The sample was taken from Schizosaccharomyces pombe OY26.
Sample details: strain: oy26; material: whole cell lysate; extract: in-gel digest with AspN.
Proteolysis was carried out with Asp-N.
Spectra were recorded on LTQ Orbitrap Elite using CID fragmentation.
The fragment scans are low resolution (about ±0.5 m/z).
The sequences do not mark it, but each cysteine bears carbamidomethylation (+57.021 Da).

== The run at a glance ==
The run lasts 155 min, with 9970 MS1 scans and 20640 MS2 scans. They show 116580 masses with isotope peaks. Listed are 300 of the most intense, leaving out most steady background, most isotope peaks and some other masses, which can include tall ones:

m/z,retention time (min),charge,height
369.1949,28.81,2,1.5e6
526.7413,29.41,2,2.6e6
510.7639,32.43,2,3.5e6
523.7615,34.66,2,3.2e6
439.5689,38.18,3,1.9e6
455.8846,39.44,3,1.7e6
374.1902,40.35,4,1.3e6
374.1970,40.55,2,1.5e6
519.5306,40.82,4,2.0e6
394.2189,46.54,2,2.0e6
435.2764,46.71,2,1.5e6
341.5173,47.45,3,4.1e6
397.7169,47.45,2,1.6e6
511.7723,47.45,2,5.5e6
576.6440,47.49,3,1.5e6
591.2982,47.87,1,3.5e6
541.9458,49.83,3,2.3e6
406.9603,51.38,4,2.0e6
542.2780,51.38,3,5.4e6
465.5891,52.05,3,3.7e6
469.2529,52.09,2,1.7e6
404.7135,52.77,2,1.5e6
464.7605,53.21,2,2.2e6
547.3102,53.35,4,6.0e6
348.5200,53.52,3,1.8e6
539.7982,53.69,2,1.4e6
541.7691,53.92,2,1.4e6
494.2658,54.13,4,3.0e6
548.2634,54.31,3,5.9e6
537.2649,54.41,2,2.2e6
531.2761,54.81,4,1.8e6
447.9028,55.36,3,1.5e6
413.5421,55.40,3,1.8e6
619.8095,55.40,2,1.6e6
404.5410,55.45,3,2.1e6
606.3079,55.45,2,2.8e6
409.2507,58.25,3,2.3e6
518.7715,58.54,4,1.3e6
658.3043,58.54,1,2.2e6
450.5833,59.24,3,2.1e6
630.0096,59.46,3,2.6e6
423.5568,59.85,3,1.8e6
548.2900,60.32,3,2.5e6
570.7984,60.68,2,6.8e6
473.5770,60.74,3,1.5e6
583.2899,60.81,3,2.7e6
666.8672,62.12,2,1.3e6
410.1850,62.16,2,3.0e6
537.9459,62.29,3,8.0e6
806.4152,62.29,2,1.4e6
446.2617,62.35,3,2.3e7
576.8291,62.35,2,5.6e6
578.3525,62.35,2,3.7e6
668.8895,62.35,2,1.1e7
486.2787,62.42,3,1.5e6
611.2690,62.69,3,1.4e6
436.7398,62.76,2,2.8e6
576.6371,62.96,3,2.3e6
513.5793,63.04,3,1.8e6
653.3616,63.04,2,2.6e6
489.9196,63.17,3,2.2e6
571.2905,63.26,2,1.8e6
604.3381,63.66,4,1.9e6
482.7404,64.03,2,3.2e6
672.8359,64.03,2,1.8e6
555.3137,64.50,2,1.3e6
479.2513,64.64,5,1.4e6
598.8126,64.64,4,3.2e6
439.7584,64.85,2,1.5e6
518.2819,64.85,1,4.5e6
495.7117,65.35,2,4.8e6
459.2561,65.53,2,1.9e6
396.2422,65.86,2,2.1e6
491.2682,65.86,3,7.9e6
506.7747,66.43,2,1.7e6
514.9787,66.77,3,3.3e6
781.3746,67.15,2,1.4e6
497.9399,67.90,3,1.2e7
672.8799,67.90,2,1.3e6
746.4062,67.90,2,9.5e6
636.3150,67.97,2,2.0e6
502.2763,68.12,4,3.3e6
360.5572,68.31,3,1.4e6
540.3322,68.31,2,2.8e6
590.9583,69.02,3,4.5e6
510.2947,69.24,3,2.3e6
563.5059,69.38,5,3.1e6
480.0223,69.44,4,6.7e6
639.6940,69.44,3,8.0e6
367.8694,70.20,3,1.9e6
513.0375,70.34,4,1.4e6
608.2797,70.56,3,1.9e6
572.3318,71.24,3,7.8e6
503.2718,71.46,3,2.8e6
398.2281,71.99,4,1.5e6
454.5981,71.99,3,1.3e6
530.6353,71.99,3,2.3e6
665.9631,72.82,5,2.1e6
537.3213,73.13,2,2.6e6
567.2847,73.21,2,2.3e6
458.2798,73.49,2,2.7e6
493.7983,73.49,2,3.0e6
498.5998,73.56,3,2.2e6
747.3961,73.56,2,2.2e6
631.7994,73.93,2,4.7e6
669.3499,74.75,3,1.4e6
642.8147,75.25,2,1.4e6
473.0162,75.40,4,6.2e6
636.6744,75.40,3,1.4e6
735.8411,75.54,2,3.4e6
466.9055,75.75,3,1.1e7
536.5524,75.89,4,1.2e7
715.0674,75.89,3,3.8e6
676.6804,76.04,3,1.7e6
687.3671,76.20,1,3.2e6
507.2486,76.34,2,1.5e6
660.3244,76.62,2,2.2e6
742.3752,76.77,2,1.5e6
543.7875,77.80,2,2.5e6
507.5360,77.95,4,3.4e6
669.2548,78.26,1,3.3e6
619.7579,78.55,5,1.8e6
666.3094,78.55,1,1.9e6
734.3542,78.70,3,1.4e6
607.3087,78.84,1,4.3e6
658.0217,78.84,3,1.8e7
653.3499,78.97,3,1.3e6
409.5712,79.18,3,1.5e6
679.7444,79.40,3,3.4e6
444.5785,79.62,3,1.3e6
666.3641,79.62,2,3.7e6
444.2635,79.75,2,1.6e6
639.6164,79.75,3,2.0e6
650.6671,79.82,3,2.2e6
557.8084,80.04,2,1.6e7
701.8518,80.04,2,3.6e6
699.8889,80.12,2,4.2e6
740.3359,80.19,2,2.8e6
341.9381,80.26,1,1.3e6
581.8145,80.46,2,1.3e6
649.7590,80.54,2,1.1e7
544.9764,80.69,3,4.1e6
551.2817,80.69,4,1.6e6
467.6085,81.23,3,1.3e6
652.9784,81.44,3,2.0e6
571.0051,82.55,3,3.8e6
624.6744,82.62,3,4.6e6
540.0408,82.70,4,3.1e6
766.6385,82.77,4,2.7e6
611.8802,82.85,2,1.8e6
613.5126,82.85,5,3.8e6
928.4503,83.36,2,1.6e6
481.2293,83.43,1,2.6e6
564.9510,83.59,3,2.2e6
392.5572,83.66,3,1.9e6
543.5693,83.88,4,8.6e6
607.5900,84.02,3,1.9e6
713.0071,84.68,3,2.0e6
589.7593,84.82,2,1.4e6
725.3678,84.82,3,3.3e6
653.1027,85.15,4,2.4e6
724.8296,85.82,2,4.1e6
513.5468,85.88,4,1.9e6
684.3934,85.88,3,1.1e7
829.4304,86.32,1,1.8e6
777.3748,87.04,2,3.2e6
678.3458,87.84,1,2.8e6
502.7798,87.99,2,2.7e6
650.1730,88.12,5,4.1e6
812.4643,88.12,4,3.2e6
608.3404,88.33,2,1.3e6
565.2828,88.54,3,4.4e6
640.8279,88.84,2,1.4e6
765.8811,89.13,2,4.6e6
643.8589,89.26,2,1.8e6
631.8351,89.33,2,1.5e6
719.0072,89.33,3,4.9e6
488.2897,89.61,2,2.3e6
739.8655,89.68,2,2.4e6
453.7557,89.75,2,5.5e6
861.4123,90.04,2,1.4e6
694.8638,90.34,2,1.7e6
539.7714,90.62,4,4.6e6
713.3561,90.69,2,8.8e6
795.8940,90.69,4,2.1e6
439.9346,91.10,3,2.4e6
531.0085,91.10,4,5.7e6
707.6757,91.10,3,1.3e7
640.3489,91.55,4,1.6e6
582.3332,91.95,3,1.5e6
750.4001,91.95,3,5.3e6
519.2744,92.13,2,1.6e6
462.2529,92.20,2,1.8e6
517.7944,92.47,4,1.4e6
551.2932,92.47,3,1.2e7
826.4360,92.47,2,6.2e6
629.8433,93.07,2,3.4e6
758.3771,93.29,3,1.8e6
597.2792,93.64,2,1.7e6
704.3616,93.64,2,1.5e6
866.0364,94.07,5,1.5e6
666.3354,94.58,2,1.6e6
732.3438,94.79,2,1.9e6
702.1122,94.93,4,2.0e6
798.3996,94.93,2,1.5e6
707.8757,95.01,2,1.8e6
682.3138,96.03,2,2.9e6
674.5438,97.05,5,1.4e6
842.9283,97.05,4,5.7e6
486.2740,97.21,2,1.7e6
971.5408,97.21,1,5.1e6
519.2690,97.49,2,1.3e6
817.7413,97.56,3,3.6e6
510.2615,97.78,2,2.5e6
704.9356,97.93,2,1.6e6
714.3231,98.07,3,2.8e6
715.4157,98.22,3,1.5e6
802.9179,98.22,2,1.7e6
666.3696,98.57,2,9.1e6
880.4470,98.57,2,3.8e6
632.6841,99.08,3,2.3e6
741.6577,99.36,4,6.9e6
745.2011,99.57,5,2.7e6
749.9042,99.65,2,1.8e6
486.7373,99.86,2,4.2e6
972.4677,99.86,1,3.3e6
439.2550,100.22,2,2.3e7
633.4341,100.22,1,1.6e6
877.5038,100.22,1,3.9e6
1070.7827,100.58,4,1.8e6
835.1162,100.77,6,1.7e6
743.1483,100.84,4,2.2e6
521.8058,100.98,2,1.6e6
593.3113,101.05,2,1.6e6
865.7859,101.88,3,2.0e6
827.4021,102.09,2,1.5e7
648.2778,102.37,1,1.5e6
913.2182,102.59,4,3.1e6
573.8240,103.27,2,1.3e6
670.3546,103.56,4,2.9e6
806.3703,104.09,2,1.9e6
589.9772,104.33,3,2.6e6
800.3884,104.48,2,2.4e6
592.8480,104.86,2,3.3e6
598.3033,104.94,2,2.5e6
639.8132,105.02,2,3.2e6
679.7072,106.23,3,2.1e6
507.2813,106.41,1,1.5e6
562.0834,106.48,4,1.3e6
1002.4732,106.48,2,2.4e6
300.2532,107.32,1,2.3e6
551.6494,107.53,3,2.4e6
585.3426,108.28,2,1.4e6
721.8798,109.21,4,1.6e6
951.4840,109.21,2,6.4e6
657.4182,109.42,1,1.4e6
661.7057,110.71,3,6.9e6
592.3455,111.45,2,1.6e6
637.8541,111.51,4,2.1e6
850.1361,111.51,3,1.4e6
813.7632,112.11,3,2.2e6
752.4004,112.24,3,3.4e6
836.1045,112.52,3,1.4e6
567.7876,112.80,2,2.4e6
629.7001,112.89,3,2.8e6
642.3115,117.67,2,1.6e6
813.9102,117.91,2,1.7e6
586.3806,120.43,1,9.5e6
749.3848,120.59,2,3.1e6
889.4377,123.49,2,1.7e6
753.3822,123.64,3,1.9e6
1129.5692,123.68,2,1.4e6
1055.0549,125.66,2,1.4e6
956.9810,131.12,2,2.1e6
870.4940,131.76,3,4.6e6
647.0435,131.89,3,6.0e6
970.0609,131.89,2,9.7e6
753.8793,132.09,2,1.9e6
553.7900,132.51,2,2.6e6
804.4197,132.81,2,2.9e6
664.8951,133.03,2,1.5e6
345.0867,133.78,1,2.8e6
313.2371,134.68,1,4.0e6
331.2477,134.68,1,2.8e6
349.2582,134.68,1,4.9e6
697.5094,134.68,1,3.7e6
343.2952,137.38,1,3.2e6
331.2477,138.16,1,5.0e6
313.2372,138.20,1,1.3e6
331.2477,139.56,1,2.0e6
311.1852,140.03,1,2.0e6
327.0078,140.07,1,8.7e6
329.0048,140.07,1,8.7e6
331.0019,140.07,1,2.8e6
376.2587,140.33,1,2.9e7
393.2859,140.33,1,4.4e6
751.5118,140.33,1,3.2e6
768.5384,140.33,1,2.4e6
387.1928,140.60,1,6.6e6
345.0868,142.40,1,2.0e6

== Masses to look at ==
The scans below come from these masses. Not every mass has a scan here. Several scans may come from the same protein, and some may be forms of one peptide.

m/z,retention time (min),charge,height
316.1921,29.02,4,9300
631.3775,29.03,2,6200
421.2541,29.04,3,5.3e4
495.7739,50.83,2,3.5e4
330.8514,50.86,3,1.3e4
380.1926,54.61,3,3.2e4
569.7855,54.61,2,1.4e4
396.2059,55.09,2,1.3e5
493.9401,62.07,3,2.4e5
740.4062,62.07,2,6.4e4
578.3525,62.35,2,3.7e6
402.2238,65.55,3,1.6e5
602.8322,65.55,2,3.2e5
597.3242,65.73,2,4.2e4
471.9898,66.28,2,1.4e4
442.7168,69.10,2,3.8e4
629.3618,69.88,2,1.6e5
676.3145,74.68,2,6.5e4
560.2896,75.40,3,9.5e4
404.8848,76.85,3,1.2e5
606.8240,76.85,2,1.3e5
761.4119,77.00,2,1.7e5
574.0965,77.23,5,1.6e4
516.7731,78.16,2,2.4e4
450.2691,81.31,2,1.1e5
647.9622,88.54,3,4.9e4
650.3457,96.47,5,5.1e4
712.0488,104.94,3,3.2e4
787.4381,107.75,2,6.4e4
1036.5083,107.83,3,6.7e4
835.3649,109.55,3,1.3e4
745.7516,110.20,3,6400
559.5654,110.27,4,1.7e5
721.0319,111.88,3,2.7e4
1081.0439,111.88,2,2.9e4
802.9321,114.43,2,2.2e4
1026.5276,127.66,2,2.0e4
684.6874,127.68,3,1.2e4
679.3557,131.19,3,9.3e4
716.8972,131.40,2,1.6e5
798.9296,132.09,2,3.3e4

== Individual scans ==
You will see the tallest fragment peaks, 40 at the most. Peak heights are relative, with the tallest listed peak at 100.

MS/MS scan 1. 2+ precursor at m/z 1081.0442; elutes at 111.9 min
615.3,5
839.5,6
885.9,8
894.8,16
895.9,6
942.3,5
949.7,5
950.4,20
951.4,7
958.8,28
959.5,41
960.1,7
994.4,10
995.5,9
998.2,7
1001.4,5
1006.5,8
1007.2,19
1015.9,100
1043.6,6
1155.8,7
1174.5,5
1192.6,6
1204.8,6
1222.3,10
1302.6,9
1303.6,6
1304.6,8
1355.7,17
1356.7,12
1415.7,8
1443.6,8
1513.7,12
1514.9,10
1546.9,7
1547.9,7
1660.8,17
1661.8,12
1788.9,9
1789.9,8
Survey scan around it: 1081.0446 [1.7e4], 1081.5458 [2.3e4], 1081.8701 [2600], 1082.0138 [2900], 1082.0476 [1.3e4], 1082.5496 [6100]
Match: DGESIIIEHPTYSAFQQII
Confidence: secure, 99%
Protein: Eukaryotic translation initiation factor 3 subunit E (int6, O94513)
Ions assigned: b6 = 615.3, b8-18 = 839.5, b16-18^2 = 885.9, b16^2 = 894.8, b9 = 994.4, b18^2 = 1015.9, b11-18 = 1174.5, b11 = 1192.6, y11 = 1304.6, b12 = 1355.7, b12 iso1 = 1356.7, y12-18 = 1415.7, b14 = 1513.7, b14 iso1 = 1514.9, y13 = 1546.9, y13 iso1 = 1547.9, b15 = 1660.8, b15 iso1 = 1661.8, b16 = 1788.9, b16 iso1 = 1789.9

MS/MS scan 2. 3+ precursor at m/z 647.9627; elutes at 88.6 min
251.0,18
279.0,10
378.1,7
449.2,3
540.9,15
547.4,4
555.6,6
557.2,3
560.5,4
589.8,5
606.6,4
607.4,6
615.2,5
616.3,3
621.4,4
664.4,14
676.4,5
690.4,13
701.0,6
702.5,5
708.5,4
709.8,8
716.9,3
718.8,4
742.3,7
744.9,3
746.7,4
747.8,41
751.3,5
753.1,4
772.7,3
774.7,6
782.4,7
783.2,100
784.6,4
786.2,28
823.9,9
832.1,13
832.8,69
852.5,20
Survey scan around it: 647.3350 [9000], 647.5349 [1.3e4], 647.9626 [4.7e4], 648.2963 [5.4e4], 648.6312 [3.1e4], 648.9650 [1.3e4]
Match: DYVANLWTNLHGGHTDE
Confidence: secure, 99%
Protein: Eukaryotic translation initiation factor 3 subunit E (int6, O94513)
Ions assigned: a2 or y4^2 = 251.0, b2 = 279.0, b3 = 378.1, b4 = 449.2, y10^2 = 540.9, y6 = 615.2, b11^2 = 664.4, b6 = 676.4, y12^2 = 690.4, y13^2 = 747.8, y14^2 = 783.2, y15^2 = 832.8

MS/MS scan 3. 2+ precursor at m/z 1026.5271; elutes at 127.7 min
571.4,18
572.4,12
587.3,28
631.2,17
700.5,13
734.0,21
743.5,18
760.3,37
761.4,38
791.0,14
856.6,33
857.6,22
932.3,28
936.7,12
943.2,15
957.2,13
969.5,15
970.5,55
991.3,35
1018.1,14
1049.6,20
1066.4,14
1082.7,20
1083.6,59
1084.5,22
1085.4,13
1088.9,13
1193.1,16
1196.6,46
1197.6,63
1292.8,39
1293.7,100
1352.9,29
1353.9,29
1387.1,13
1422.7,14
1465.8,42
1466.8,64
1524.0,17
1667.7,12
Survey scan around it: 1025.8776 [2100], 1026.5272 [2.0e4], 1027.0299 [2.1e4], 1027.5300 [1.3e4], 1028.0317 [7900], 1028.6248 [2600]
Match: [+42.0106]-M[+15.9949]NKQAEPILLGVIGGSGFY
Confidence: secure, 99%
Protein: S-methyl-5'-thioadenosine phosphorylase (SPAC16C9.02c, Q09816)
Ions assigned: y6 = 587.3, b5 = 631.2, y7 = 700.5, b6-17 = 743.5, b6 = 760.3, y9 = 856.6, y18^2 = 932.3, y10 = 969.5, b8 = 970.5, y11 = 1082.7, b9 = 1083.6, b9 iso1 = 1084.5, b10 = 1196.6, y13 = 1292.8, b12 = 1352.9, b12 iso1 = 1353.9, b13 = 1465.8

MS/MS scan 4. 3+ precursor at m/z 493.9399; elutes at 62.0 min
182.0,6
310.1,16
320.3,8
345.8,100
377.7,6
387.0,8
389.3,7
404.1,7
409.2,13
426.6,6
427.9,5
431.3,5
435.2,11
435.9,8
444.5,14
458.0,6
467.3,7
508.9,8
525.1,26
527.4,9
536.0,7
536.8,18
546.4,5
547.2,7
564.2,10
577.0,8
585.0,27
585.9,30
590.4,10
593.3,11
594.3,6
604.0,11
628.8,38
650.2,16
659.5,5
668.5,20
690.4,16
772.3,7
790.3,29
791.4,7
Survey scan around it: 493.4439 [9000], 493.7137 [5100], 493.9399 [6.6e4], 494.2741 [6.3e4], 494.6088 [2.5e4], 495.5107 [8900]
Match: GSELKSTSPLAVKY
Confidence: secure, 99%
Protein: Eukaryotic translation initiation factor 3 subunit E (int6, O94513)
Ions assigned: y1 = 182.0, y2 = 310.1, y6^2 = 345.8, y7^2 = 389.3, y3 = 409.2, b9-18^2 = 435.2, b9^2 = 444.5, b11-18^2 = 527.4, b11^2 = 536.8, y10^2 = 547.2, b12^2 = 585.9, y5 = 593.3, y11^2 = 604.0, b13^2 = 650.2, y12^2 = 668.5, y6 = 690.4, b8-18 = 772.3, b8 = 790.3, b8 iso1 = 791.4

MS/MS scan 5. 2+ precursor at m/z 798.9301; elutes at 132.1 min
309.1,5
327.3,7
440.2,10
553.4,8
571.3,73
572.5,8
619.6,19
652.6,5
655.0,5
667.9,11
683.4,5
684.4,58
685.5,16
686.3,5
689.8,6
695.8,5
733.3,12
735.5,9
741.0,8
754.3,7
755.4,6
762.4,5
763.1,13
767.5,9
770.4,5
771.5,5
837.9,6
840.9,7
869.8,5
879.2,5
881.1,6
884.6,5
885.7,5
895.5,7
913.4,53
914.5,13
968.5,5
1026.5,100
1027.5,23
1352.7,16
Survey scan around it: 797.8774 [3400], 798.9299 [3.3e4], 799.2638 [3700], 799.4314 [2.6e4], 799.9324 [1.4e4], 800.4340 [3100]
Match: DIPPEDFVLPTQII
Confidence: uncertain, 60%
Protein: S-methyl-5'-thioadenosine phosphorylase (SPAC16C9.02c, Q09816), if the peptide is right
Ions assigned: y5-18 = 553.4, y5 = 571.3, y5 iso1 = 572.5, y6 = 684.4, y6 iso1 = 685.5, b8-18 = 895.5, b8 = 913.4, b8 iso1 = 914.5, b9 = 1026.5, b12 = 1352.7

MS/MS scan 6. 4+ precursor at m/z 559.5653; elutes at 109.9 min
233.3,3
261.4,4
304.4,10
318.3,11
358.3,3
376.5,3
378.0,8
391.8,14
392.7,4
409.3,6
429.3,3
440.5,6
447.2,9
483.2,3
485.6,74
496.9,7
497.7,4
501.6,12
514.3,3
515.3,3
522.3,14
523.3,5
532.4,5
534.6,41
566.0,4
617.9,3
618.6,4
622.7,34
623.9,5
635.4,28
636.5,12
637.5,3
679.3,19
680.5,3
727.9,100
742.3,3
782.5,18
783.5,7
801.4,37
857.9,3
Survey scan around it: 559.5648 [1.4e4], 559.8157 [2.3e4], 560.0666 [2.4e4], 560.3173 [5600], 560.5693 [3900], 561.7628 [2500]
Match: DRHLIFPLLEFLSLRQTH
Confidence: probable, 90%
Protein: Eukaryotic translation initiation factor 3 subunit E (int6, O94513)
Ions assigned: b5^2 = 318.3, b6^2 = 391.8, b3 = 409.3, y11-18^3 = 447.2, y12^3 = 485.6, b8^2 = 496.9, y8^2 = 501.6, b4 = 522.3, y13^3 = 534.6, y10^2 = 622.7, b5 = 635.4, b5 iso1 = 636.5, y11^2 = 679.3, y12^2 = 727.9, b6 = 782.5, b6 iso1 = 783.5, y13^2 = 801.4

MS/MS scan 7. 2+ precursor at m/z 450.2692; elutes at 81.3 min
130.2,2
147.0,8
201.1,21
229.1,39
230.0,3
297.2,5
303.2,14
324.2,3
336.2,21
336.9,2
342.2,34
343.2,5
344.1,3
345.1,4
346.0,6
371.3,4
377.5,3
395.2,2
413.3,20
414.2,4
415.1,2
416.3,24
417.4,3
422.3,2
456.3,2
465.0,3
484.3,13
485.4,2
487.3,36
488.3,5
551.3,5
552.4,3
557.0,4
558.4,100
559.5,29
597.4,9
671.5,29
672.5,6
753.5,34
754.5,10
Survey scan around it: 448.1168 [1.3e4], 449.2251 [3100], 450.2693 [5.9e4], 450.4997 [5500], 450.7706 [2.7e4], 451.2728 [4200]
Match: DLIAALRQ
Confidence: secure, 99%
Protein: Eukaryotic translation initiation factor 3 subunit E (int6, O94513)
Ions assigned: y1-17 = 130.2, y1 = 147.0, a2 = 201.1, b2 = 229.1, y2 = 303.2, b3-18 = 324.2, y6^2 = 336.2, b3 = 342.2, b4-18 = 395.2, b4 = 413.3, b4 iso1 = 414.2, y3 = 416.3, y3 iso1 = 417.4, a5 = 456.3, b5 = 484.3, b5 iso1 = 485.4, y4 = 487.3, y4 iso1 = 488.3, y5 = 558.4, y5 iso1 = 559.5, b6 = 597.4, y6 = 671.5, y6 iso1 = 672.5, b7 = 753.5, b7 iso1 = 754.5

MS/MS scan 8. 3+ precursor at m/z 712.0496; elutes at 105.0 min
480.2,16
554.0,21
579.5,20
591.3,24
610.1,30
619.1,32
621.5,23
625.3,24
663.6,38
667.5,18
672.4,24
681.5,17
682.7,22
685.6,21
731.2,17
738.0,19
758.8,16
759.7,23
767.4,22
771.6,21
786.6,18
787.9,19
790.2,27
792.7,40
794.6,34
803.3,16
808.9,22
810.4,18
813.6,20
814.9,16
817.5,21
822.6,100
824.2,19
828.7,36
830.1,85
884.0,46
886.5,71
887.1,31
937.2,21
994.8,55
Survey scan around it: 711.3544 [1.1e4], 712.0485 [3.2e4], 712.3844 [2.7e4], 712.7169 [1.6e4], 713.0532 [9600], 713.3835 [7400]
Match: DLGTACGKLFRVGVLAITDAG
Confidence: secure, 99%
Protein: Large ribosomal subunit protein eL30A (rpl3001, P52808)
Ions assigned: y12^2 = 610.1, b19^3 = 663.6, b14^2 = 738.0, b15^2 = 794.6, b8 = 803.3, b16^2 = 830.1, b17^2 = 886.5, b18^2 = 937.2, b19^2 = 994.8

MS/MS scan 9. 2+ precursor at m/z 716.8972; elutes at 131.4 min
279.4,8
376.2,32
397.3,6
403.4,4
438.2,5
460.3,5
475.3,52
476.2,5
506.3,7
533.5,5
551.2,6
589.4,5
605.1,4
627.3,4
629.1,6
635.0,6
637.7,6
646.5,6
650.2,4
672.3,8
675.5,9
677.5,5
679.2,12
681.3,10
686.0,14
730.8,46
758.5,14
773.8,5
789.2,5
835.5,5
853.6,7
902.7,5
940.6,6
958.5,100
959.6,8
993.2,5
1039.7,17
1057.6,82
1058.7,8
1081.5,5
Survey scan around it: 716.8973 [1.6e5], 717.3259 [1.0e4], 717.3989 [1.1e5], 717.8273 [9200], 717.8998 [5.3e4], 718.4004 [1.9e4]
Match: [+42.0106]-MNAAKSLSIVPFL
Confidence: probable, 90%
Protein: 5'-deoxynucleotidase hdd1 (hdd1, P87242)
Ions assigned: y3 = 376.2, y4 = 475.3, y4 iso1 = 476.2, b6-18 = 627.3, y6 = 675.5, b7 = 758.5, b9-18 = 940.6, b9 = 958.5, b9 iso1 = 959.6, b10-18 = 1039.7, b10 = 1057.6, b10 iso1 = 1058.7

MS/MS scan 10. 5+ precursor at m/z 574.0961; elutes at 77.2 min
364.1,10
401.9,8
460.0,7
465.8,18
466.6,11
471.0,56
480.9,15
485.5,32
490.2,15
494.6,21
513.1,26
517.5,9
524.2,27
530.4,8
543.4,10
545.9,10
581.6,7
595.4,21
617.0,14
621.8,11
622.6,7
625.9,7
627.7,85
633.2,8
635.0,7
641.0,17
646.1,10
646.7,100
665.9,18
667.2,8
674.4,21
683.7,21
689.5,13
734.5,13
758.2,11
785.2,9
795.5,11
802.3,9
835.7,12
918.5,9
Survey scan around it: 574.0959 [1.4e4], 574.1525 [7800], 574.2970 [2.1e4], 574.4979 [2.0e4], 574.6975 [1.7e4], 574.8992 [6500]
Match: DSFHSPMQGPLTTPSQLRLPRLNHH
Confidence: probable, 90%
Protein: Protein phosphatase PP2A regulatory subunit B (pab1, Q12702)
Ions assigned: b7^2 = 401.9, b8^2 = 465.8, y12^3 = 490.2, y16^3 = 627.7, y17^3 = 646.7, y12^2 = 734.5, y13^2 = 785.2, b7 = 802.3, y14^2 = 835.7

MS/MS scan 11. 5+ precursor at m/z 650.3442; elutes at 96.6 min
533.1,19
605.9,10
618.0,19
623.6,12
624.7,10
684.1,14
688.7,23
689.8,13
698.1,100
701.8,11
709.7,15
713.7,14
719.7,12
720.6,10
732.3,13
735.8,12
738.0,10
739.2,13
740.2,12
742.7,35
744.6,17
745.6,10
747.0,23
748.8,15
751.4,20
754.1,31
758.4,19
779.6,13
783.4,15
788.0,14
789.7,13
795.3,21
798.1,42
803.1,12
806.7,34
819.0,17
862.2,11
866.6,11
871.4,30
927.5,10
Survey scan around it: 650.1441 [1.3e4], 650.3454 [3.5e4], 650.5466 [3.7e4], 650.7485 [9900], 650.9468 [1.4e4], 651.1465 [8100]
Match: DRTKSLSFESQNLEQSLAKSISELKHATV via the M+1 peak
Confidence: uncertain, 50%
Alternative assignments: DRTKSLSFESQN[+0.9840]LEQSLAKSISELKHATV (outside chance, 20%); DRTKSLSFESQ[+0.9840]NLEQSLAKSISELKHATV (outside chance, 10%)
Protein: Eukaryotic translation initiation factor 3 subunit E (int6, O94513), if the peptide is right
Ions assigned, assuming the first: y14^2 = 742.7, b13^2 = 754.1, y15^2 = 806.7, y17^2 = 927.5

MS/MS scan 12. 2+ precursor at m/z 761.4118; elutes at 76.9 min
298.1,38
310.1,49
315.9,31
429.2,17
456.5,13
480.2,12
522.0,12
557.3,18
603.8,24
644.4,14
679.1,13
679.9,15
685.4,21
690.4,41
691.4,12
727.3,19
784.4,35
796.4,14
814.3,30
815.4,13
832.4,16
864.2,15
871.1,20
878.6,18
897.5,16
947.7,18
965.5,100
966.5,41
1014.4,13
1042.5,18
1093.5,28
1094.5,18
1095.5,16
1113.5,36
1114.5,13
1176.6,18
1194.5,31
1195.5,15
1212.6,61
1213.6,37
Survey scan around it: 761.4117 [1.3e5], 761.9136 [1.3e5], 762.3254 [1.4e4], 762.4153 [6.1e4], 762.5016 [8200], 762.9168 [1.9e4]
Against scan 4, the neutral mass is about 42.01 Da heavier. Recurring here: scan 4's y2, y6 and y11^2. Shifted by that mass: that scan's b8 to 832.4.
Match: [+42.0106]-GSELKSTSPLAVKY
Confidence: secure, 99%
Protein: Eukaryotic translation initiation factor 3 subunit E (int6, O94513)
Ions assigned: b3-18 = 298.1, y2 = 310.1, b3 = 315.9, b4 = 429.2, y4 = 480.2, b5 = 557.3, y11^2 = 603.8, b6 = 644.4, y6 = 690.4, y6 iso1 = 691.4, b7-18 = 727.3, b8-18 = 814.3, b8 = 832.4, y8 = 878.6, y9 = 965.5, y9 iso1 = 966.5, b10 = 1042.5, y10 = 1093.5, y10 iso1 = 1094.5, b11 = 1113.5, b11 iso1 = 1114.5, b12-18 = 1194.5, b12 = 1212.6, b12 iso1 = 1213.6

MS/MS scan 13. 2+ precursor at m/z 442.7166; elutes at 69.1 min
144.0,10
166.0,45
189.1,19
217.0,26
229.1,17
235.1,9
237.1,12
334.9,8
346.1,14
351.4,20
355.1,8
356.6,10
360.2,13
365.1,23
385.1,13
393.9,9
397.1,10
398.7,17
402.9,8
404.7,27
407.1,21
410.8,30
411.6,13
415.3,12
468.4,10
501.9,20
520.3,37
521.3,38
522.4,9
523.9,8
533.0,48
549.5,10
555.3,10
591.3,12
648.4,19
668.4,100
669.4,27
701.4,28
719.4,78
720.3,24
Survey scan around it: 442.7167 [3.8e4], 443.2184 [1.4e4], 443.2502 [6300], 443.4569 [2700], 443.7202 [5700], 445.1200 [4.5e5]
Match: DTFRAGAF
Confidence: secure, 99%
Protein: Signal recognition particle subunit SRP54 (srp54, P21565)
Ions assigned: y1 = 166.0, a2 = 189.1, b2 = 217.0, y2 = 237.1, y6^2 = 334.9, b3-18 = 346.1, y4 = 365.1, b4 = 520.3, y5 = 521.3, y5 iso1 = 522.4, b5 = 591.3, b6 = 648.4, y6 = 668.4, y6 iso1 = 669.4, b7-18 = 701.4, b7 = 719.4, b7 iso1 = 720.3

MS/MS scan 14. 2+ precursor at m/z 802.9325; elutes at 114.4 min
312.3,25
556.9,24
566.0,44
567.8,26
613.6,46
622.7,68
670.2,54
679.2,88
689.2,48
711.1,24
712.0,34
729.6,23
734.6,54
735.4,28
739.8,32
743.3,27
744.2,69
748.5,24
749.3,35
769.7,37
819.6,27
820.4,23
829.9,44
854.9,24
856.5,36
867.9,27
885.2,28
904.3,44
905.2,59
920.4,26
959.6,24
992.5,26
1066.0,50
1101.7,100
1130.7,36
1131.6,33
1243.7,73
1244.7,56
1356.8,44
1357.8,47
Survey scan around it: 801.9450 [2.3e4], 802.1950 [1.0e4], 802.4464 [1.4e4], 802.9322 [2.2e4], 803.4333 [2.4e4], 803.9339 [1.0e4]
Match: DTLLKNICTALLET
Confidence: probable, 90%
Protein: Signal recognition particle subunit SRP54 (srp54, P21565)
Ions assigned: b3-18 = 312.3, b10^2 = 566.0, b11^2 = 622.7, b12^2 = 679.2, b13^2 = 743.3, y8 = 920.4, b10 = 1130.7, b11 = 1243.7, b11 iso1 = 1244.7, b12 = 1356.8

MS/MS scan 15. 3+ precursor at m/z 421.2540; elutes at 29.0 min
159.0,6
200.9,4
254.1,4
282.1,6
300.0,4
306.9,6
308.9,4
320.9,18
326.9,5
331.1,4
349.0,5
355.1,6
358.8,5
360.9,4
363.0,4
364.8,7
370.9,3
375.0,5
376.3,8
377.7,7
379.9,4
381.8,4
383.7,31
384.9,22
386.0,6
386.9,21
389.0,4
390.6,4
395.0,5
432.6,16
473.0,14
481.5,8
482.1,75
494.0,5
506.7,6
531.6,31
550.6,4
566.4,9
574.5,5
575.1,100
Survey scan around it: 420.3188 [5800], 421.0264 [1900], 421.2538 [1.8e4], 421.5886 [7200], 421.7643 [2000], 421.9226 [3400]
Match: [+42.0106]-ASVVTKKSKKSG
Confidence: secure, 99%
Protein: Large ribosomal subunit protein eL30A (rpl3001, P52808)
Ions assigned: b2 = 200.9, b3 = 300.0, y7^2 = 381.8, y11^3 = 383.7, y8^2 = 432.6, y9-18^2 = 473.0, y9^2 = 482.1, y10^2 = 531.6, y11^2 = 575.1

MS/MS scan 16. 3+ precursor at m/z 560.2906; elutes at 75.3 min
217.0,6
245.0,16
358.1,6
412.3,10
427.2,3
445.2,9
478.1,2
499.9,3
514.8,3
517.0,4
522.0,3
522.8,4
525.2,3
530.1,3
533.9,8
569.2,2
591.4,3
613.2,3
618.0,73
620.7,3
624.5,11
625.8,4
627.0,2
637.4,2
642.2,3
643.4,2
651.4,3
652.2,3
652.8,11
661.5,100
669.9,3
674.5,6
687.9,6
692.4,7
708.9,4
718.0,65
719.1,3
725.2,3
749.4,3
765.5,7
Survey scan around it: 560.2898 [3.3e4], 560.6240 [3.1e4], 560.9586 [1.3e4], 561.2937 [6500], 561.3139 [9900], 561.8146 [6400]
Match: DEISPAGPTHTWLVR
Confidence: secure, 99%
Protein: Anthranilate phosphoribosyltransferase (trp4, O60122)
Ions assigned: a2 = 217.0, b2 = 245.0, b3 = 358.1, y11^3 = 412.3, b4-18 = 427.2, b4 = 445.2, y9^2 = 533.9, y10^2 = 569.2, b6 = 613.2, y11^2 = 618.0, y12-17^2 or y12-18^2 = 652.8, y12^2 = 661.5, y13^2 = 718.0

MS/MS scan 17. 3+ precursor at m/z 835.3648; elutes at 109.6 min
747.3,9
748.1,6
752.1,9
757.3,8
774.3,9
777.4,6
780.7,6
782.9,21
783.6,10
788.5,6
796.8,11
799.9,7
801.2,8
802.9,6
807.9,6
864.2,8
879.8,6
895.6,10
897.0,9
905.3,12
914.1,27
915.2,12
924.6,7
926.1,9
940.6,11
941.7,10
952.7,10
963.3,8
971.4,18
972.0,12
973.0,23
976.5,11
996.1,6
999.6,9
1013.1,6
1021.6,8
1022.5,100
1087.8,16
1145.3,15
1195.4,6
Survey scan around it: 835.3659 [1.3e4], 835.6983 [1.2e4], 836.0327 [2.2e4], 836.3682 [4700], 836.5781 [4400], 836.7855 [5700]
Against scan 2, this peptide measures about 562.21 Da heavier. Recurring here: scan 2's y13^2 and y14^2. Shifted by that mass, divided by the ion's charge: scan 2's y12^2 to 971.4 (y17^2 here).
Match: DTNMTDYVANLWTNLHGGHTDE
Confidence: probable, 90%
Protein: Eukaryotic translation initiation factor 3 subunit E (int6, O94513)
Ions assigned: y13^2 = 747.3, y14^2 = 782.9, y16^2 = 914.1, y17^2 = 971.4, y18^2 = 1022.5, y19^2 = 1087.8, y21^2 = 1195.4

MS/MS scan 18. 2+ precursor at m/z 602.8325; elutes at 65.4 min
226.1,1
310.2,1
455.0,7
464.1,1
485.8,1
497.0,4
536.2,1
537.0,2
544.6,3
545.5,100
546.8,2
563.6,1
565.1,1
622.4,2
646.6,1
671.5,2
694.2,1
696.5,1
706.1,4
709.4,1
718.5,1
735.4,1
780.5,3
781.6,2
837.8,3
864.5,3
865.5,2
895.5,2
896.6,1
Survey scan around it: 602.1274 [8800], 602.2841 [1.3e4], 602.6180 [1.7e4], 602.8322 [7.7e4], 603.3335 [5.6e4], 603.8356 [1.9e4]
Match: DPKELLQAKY
Confidence: secure, 99%
Protein: Eukaryotic translation initiation factor 3 subunit E (int6, O94513)
Ions assigned: y2 = 310.2, y8^2 = 497.0, y9^2 = 545.5, y7 = 864.5, y7 iso1 = 865.5, b8 = 895.5, b8 iso1 = 896.6

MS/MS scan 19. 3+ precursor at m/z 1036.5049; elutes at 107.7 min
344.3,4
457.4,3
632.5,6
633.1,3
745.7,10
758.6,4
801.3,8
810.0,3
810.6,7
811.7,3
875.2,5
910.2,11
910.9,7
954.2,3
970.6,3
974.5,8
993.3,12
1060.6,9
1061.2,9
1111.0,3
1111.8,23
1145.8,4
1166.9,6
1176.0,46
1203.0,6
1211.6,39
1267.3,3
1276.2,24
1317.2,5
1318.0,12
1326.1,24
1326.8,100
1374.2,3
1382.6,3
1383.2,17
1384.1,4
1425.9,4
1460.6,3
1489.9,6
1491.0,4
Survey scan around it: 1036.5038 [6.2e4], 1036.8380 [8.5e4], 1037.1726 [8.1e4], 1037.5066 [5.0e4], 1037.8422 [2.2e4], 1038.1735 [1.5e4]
Match: DDLITEAETATEAEEPEPEVQFGFKAKL
Confidence: probable, 90%
Protein: Eukaryotic translation initiation factor 3 subunit E (int6, O94513)
Ions assigned: b3 = 344.3, b4 = 457.4, y11^2 = 632.5, b14^2 or y13^2 = 745.7, b7 = 758.6, y14-18^2 or b15-18^2 = 801.3, y7 = 810.6, y7 iso1 = 811.7, y16^2 = 910.2, b9-18 = 970.6, y17^2 = 974.5, b27^3 = 993.3, y19^2 = 1060.6, y21^2 = 1176.0, y22^2 = 1211.6, y24^2 = 1326.1

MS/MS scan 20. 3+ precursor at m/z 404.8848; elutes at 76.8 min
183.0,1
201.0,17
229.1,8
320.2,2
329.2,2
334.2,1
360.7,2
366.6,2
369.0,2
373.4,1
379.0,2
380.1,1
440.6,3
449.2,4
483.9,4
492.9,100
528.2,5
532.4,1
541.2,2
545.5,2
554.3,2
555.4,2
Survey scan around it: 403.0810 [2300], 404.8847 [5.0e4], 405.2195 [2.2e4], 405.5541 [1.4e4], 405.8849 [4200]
Match: DLSQKIMQHL
Confidence: probable, 90%
Protein: Eukaryotic translation initiation factor 3 subunit E (int6, O94513)
Ions assigned: a2 = 201.0, b2 = 229.1, y8^3 = 329.2, y7^2 = 449.2, y8-18^2 = 483.9, y8^2 = 492.9, y4 = 528.2

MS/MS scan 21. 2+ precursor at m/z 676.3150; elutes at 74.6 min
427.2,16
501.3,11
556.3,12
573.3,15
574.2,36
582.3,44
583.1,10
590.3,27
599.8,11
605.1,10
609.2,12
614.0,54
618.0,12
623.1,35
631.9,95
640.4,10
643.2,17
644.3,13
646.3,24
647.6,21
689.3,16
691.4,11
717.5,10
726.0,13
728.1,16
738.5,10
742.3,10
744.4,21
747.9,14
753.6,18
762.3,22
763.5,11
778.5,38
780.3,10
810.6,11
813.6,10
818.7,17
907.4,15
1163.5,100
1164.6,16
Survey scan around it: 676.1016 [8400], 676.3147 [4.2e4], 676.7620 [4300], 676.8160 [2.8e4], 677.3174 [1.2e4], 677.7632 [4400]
Match: DESIESTSTNVVA
Confidence: probable, 90%
Protein: Eukaryotic translation initiation factor 3 subunit E (int6, O94513)
Ions assigned: b4-18 = 427.2, b5-18 = 556.3, y6-17 = 573.3, b5 = 574.2, y6 = 590.3, b6-18 = 643.2, y7 = 691.4, b7-18 = 744.4, b7 = 762.3, b7 iso1 = 763.5, y8 = 778.5, y9 = 907.4, b11 = 1163.5, b11 iso1 = 1164.6

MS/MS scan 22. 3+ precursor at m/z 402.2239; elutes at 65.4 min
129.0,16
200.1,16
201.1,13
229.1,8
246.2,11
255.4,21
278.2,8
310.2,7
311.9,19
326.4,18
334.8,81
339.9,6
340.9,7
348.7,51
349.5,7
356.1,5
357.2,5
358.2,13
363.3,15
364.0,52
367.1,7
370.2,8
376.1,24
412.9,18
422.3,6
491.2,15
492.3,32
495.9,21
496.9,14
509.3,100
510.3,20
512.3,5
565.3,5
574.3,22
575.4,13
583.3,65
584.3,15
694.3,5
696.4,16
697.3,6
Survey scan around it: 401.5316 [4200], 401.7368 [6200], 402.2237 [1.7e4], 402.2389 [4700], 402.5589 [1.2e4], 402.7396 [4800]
Match: DPKELLQAKY
Confidence: secure, 99%
Protein: Eukaryotic translation initiation factor 3 subunit E (int6, O94513)
Ions assigned: y4^2 = 255.4, y2 = 310.2, y5^2 = 311.9, b6-18^2 = 339.9, b6^2 = 348.7, y3-18 = 363.3, y9^3 = 364.0, b7^2 = 412.9, y4-18 = 491.2, y4-17 = 492.3, y4 = 509.3, y4 iso1 = 510.3, b9^2 = 512.3, b5-18 = 565.3, b5 = 583.3, b5 iso1 = 584.3, b6 = 696.4, b6 iso1 = 697.3

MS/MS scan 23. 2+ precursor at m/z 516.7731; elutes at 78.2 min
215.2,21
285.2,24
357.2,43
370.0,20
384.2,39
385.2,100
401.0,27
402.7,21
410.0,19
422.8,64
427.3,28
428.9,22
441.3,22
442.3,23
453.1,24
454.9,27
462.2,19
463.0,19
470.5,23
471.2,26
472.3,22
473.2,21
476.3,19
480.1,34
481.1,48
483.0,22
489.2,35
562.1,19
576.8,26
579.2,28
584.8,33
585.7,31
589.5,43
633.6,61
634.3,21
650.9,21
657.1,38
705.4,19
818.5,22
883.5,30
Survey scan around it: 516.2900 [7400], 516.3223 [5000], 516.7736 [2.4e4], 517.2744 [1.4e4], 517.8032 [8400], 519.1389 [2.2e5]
Match: DVLANKLEM
Confidence: probable, 90%
Protein: Eukaryotic translation initiation factor 3 subunit E (int6, O94513)
Ions assigned: b2 = 215.2, y7^2 = 410.0, y6 = 705.4, y7 = 818.5, b8 = 883.5

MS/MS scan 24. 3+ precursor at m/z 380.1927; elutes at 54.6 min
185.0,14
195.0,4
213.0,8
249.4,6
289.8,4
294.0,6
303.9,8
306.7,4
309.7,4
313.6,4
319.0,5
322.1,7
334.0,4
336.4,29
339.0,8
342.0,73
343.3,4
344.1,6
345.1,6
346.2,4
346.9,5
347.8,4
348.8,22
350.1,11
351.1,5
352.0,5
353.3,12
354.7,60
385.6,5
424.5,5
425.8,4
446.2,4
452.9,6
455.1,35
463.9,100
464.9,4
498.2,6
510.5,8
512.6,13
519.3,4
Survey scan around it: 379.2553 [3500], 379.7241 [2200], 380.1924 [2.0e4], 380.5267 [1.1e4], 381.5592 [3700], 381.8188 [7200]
Match: DPWNKLQHT
Confidence: secure, 99%
Protein: DNA-directed RNA polymerase II subunit RPB3 (rpb3, P37382)
Ions assigned: a2 = 185.0, b2 = 213.0, y8^3 = 342.0, y7^2 = 463.9, y4 = 498.2, y8^2 = 512.6

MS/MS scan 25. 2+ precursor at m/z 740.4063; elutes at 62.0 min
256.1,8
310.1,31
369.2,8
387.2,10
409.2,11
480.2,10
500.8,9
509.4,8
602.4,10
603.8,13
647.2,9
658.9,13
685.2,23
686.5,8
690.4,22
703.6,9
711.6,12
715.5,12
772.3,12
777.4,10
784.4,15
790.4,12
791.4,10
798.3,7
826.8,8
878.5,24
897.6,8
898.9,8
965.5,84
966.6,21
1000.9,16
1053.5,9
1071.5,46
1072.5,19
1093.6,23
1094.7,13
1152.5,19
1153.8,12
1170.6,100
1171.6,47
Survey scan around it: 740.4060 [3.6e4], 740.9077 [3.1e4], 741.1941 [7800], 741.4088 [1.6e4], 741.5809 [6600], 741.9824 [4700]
Same neutral mass as scan 4, in a different charge state and at about the same time. The peaks in common include scan 4's b8, y2, y3, y6 and y11^2.
Match: GSELKSTSPLAVKY
Confidence: secure, 99%
Protein: Eukaryotic translation initiation factor 3 subunit E (int6, O94513)
Ions assigned: b3-18 = 256.1, y2 = 310.1, b4-18 = 369.2, b4 = 387.2, y3 = 409.2, y4 = 480.2, b10^2 = 500.8, b6 = 602.4, y11^2 = 603.8, b7-17 = 686.5, y6 = 690.4, y7 = 777.4, b8 = 790.4, y8 = 878.5, y9 = 965.5, y9 iso1 = 966.6, b11-18 = 1053.5, b11 = 1071.5, b11 iso1 = 1072.5, y10 = 1093.6, y10 iso1 = 1094.7, b12-18 = 1152.5, b12 = 1170.6, b12 iso1 = 1171.6

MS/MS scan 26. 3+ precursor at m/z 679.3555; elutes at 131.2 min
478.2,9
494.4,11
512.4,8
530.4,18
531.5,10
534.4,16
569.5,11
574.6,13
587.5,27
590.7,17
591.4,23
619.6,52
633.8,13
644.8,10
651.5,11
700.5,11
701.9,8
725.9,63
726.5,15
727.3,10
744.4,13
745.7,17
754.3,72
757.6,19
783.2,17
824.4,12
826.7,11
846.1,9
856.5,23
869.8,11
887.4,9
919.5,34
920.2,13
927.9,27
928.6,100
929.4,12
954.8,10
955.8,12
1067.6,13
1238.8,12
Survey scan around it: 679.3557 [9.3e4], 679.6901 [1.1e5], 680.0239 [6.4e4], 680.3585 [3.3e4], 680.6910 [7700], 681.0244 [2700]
Relative to scan 3, this peptide measures about 15.99 Da lighter. Recurring here: scan 3's y6, y7 and y9. Moved by the same mass: scan 3's b6 to 744.4, b9 to 1067.6.
Match: [+42.0106]-MNKQAEPILLGVIGGSGFY
Confidence: secure, 99%
Protein: S-methyl-5'-thioadenosine phosphorylase (SPAC16C9.02c, Q09816)
Ions assigned: y5-18 = 512.4, y5 = 530.4, b9^2 = 534.4, y6 = 587.5, b11^2 = 619.6, y7 = 700.5, b13^2 = 725.9, b6 = 744.4, b14^2 = 754.3, b7-17 = 824.4, y9 = 856.5, b18^2 = 927.9, b9 = 1067.6

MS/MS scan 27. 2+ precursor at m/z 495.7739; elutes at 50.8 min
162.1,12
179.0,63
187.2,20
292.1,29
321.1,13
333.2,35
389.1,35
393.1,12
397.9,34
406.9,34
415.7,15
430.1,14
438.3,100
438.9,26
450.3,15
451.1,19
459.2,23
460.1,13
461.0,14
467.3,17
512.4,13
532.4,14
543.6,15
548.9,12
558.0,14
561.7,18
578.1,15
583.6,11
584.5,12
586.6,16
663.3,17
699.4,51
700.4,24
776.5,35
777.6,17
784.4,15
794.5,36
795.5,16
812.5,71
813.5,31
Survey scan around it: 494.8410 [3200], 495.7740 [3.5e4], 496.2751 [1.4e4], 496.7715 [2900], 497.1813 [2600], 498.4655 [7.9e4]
Match: DVLRSKLC
Confidence: secure, 99%
Protein: Protein phosphatase PP2A regulatory subunit B (pab1, Q12702)
Ions assigned: y1 = 179.0, y2 = 292.1, y6^2 = 389.1, b7^2 = 406.9, y7^2 = 438.3, y5 = 663.3, b6 = 699.4, b6 iso1 = 700.4, y6 = 776.5, y6 iso1 = 777.6, a7 = 784.4, b7-18 = 794.5, b7 = 812.5, b7 iso1 = 813.5

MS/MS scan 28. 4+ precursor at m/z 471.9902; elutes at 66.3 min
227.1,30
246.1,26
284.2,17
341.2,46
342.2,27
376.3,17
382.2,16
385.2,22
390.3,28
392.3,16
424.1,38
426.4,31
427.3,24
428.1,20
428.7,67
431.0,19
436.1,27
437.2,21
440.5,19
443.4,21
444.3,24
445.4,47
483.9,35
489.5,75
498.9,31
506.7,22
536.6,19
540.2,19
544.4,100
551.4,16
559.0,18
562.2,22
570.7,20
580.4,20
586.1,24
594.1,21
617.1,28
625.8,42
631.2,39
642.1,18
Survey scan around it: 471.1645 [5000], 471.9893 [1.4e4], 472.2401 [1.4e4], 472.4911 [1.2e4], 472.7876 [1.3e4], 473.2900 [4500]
Match: DYNKKILHASWHPFE
Confidence: favoured, 80%
Protein: Protein phosphatase PP2A regulatory subunit B (pab1, Q12702), if the peptide is right
Ions assigned: y3 = 392.3, b8^2 = 506.7, y9^2 = 562.2, b10^2 = 586.1

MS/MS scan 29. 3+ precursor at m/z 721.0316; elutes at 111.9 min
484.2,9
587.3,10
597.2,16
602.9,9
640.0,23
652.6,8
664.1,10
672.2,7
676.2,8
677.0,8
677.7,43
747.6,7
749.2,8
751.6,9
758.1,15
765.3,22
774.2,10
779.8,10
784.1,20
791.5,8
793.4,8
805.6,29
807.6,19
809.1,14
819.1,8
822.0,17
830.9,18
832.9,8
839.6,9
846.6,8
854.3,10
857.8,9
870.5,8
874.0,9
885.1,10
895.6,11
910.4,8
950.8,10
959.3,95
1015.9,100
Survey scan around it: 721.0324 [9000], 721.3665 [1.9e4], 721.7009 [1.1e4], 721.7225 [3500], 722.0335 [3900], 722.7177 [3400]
Match: DGESIIIEHPTYSAFQQII
Confidence: probable, 90%
Protein: Eukaryotic translation initiation factor 3 subunit E (int6, O94513)
Ions assigned: b5-18 or y4-17 = 484.2, b11^2 or b6-18 = 597.2, y13^2 = 774.2, b15^2 or y14^2 = 830.9, b17^2 = 959.3, b18^2 = 1015.9

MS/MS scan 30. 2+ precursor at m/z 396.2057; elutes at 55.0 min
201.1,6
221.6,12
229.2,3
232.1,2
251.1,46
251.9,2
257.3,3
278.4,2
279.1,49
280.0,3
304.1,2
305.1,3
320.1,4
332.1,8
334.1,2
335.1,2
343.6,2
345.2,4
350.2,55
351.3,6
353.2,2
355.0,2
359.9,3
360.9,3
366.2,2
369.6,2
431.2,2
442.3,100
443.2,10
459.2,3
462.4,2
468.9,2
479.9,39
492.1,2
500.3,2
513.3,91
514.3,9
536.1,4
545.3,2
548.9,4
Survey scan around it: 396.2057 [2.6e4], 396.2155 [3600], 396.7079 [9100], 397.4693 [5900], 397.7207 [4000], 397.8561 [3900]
Match: no peptide assigned

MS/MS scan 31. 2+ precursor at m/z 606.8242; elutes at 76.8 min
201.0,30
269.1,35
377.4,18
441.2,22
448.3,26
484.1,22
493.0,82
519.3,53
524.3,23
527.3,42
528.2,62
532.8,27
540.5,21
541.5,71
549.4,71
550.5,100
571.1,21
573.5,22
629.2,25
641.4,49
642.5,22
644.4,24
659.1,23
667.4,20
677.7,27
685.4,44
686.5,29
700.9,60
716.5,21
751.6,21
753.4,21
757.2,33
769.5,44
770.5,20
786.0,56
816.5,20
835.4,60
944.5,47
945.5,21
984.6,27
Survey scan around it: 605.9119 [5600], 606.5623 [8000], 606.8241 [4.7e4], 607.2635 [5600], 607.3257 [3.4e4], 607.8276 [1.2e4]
Match: DLSQKIMQHL
Confidence: secure, 99%
Protein: Eukaryotic translation initiation factor 3 subunit E (int6, O94513)
Ions assigned: a2 = 201.0, y2 = 269.1, y8^2 = 493.0, y4 = 528.2, y9-18^2 = 540.5, b9^2 = 541.5, y9^2 = 549.4, y5 = 641.4, y5 iso1 = 642.5, b6-18 = 667.4, b6 = 685.4, y6 = 769.5, y6 iso1 = 770.5, b7 = 816.5, b8 = 944.5, b8 iso1 = 945.5, y8 = 984.6

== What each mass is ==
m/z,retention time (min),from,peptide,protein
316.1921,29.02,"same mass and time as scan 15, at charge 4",[+42.0106]-ASVVTKKSKKSG,rpl3001
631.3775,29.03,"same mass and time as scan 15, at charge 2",[+42.0106]-ASVVTKKSKKSG,rpl3001
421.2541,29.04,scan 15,[+42.0106]-ASVVTKKSKKSG,rpl3001
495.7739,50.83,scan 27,DVLRSKLC,pab1
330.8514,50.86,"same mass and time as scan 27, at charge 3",DVLRSKLC,pab1
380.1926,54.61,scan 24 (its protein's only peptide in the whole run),DPWNKLQHT,rpb3 (rests on one peptide)
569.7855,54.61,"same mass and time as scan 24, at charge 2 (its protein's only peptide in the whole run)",DPWNKLQHT,rpb3 (rests on one peptide)
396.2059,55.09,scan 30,no label,-
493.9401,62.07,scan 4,GSELKSTSPLAVKY,int6
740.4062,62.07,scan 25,GSELKSTSPLAVKY,int6
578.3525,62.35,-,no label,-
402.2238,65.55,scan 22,DPKELLQAKY,int6
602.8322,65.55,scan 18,DPKELLQAKY,int6
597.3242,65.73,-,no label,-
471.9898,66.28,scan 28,DYNKKILHASWHPFE (uncertain),"pab1, if the peptide is right"
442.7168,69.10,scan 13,DTFRAGAF,srp54
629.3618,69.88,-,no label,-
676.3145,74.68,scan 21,DESIESTSTNVVA,int6
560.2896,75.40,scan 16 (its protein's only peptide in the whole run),DEISPAGPTHTWLVR,trp4 (rests on one peptide)
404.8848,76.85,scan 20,DLSQKIMQHL,int6
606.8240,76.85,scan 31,DLSQKIMQHL,int6
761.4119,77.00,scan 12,[+42.0106]-GSELKSTSPLAVKY,int6
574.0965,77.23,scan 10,DSFHSPMQGPLTTPSQLRLPRLNHH,pab1
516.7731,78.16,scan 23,DVLANKLEM,int6
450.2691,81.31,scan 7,DLIAALRQ,int6
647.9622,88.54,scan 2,DYVANLWTNLHGGHTDE,int6
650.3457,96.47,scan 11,DRTKSLSFESQNLEQSLAKSISELKHATV via the M+1 peak (uncertain),"int6, if the peptide is right"
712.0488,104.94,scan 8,DLGTACGKLFRVGVLAITDAG,rpl3001
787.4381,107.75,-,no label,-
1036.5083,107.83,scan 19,DDLITEAETATEAEEPEPEVQFGFKAKL,int6
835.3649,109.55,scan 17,DTNMTDYVANLWTNLHGGHTDE,int6
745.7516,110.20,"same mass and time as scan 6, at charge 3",DRHLIFPLLEFLSLRQTH,int6
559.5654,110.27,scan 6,DRHLIFPLLEFLSLRQTH,int6
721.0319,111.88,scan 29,DGESIIIEHPTYSAFQQII,int6
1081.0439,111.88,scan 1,DGESIIIEHPTYSAFQQII,int6
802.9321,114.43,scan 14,DTLLKNICTALLET,srp54
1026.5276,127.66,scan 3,[+42.0106]-M[+15.9949]NKQAEPILLGVIGGSGFY,SPAC16C9.02c
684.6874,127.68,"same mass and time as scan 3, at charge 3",[+42.0106]-M[+15.9949]NKQAEPILLGVIGGSGFY,SPAC16C9.02c
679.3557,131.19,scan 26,[+42.0106]-MNKQAEPILLGVIGGSGFY,SPAC16C9.02c
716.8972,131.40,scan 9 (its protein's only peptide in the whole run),[+42.0106]-MNAAKSLSIVPFL,hdd1 (rests on one peptide)
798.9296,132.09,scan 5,DIPPEDFVLPTQII (uncertain),"SPAC16C9.02c, if the peptide is right"

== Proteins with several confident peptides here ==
- Scans 1, 2, 4, 6, 7, 12, 17, 18, 19, 20, 21, 22, 23, 25, 29 and 31: 11 peptides of Eukaryotic translation initiation factor 3 subunit E (int6, O94513). These scans cover residues 2-53, 58-79, 114-121, 374-382 and 413-472 of its 501 residues. Scan 11 may belong here too.
- Scans 8 and 15: 2 peptides of Large ribosomal subunit protein eL30A (rpl3001, P52808). These scans cover residues 2-13 and 82-102 of its 109 residues.
- Scans 10 and 27: 2 peptides of Protein phosphatase PP2A regulatory subunit B (pab1, Q12702). These scans cover residues 135-159 and 326-333 of its 463 residues. Scan 28 may belong here too.
- Scans 13 and 14: 2 peptides of Signal recognition particle subunit SRP54 (srp54, P21565). These scans cover residues 29-42 and 138-145 of its 522 residues.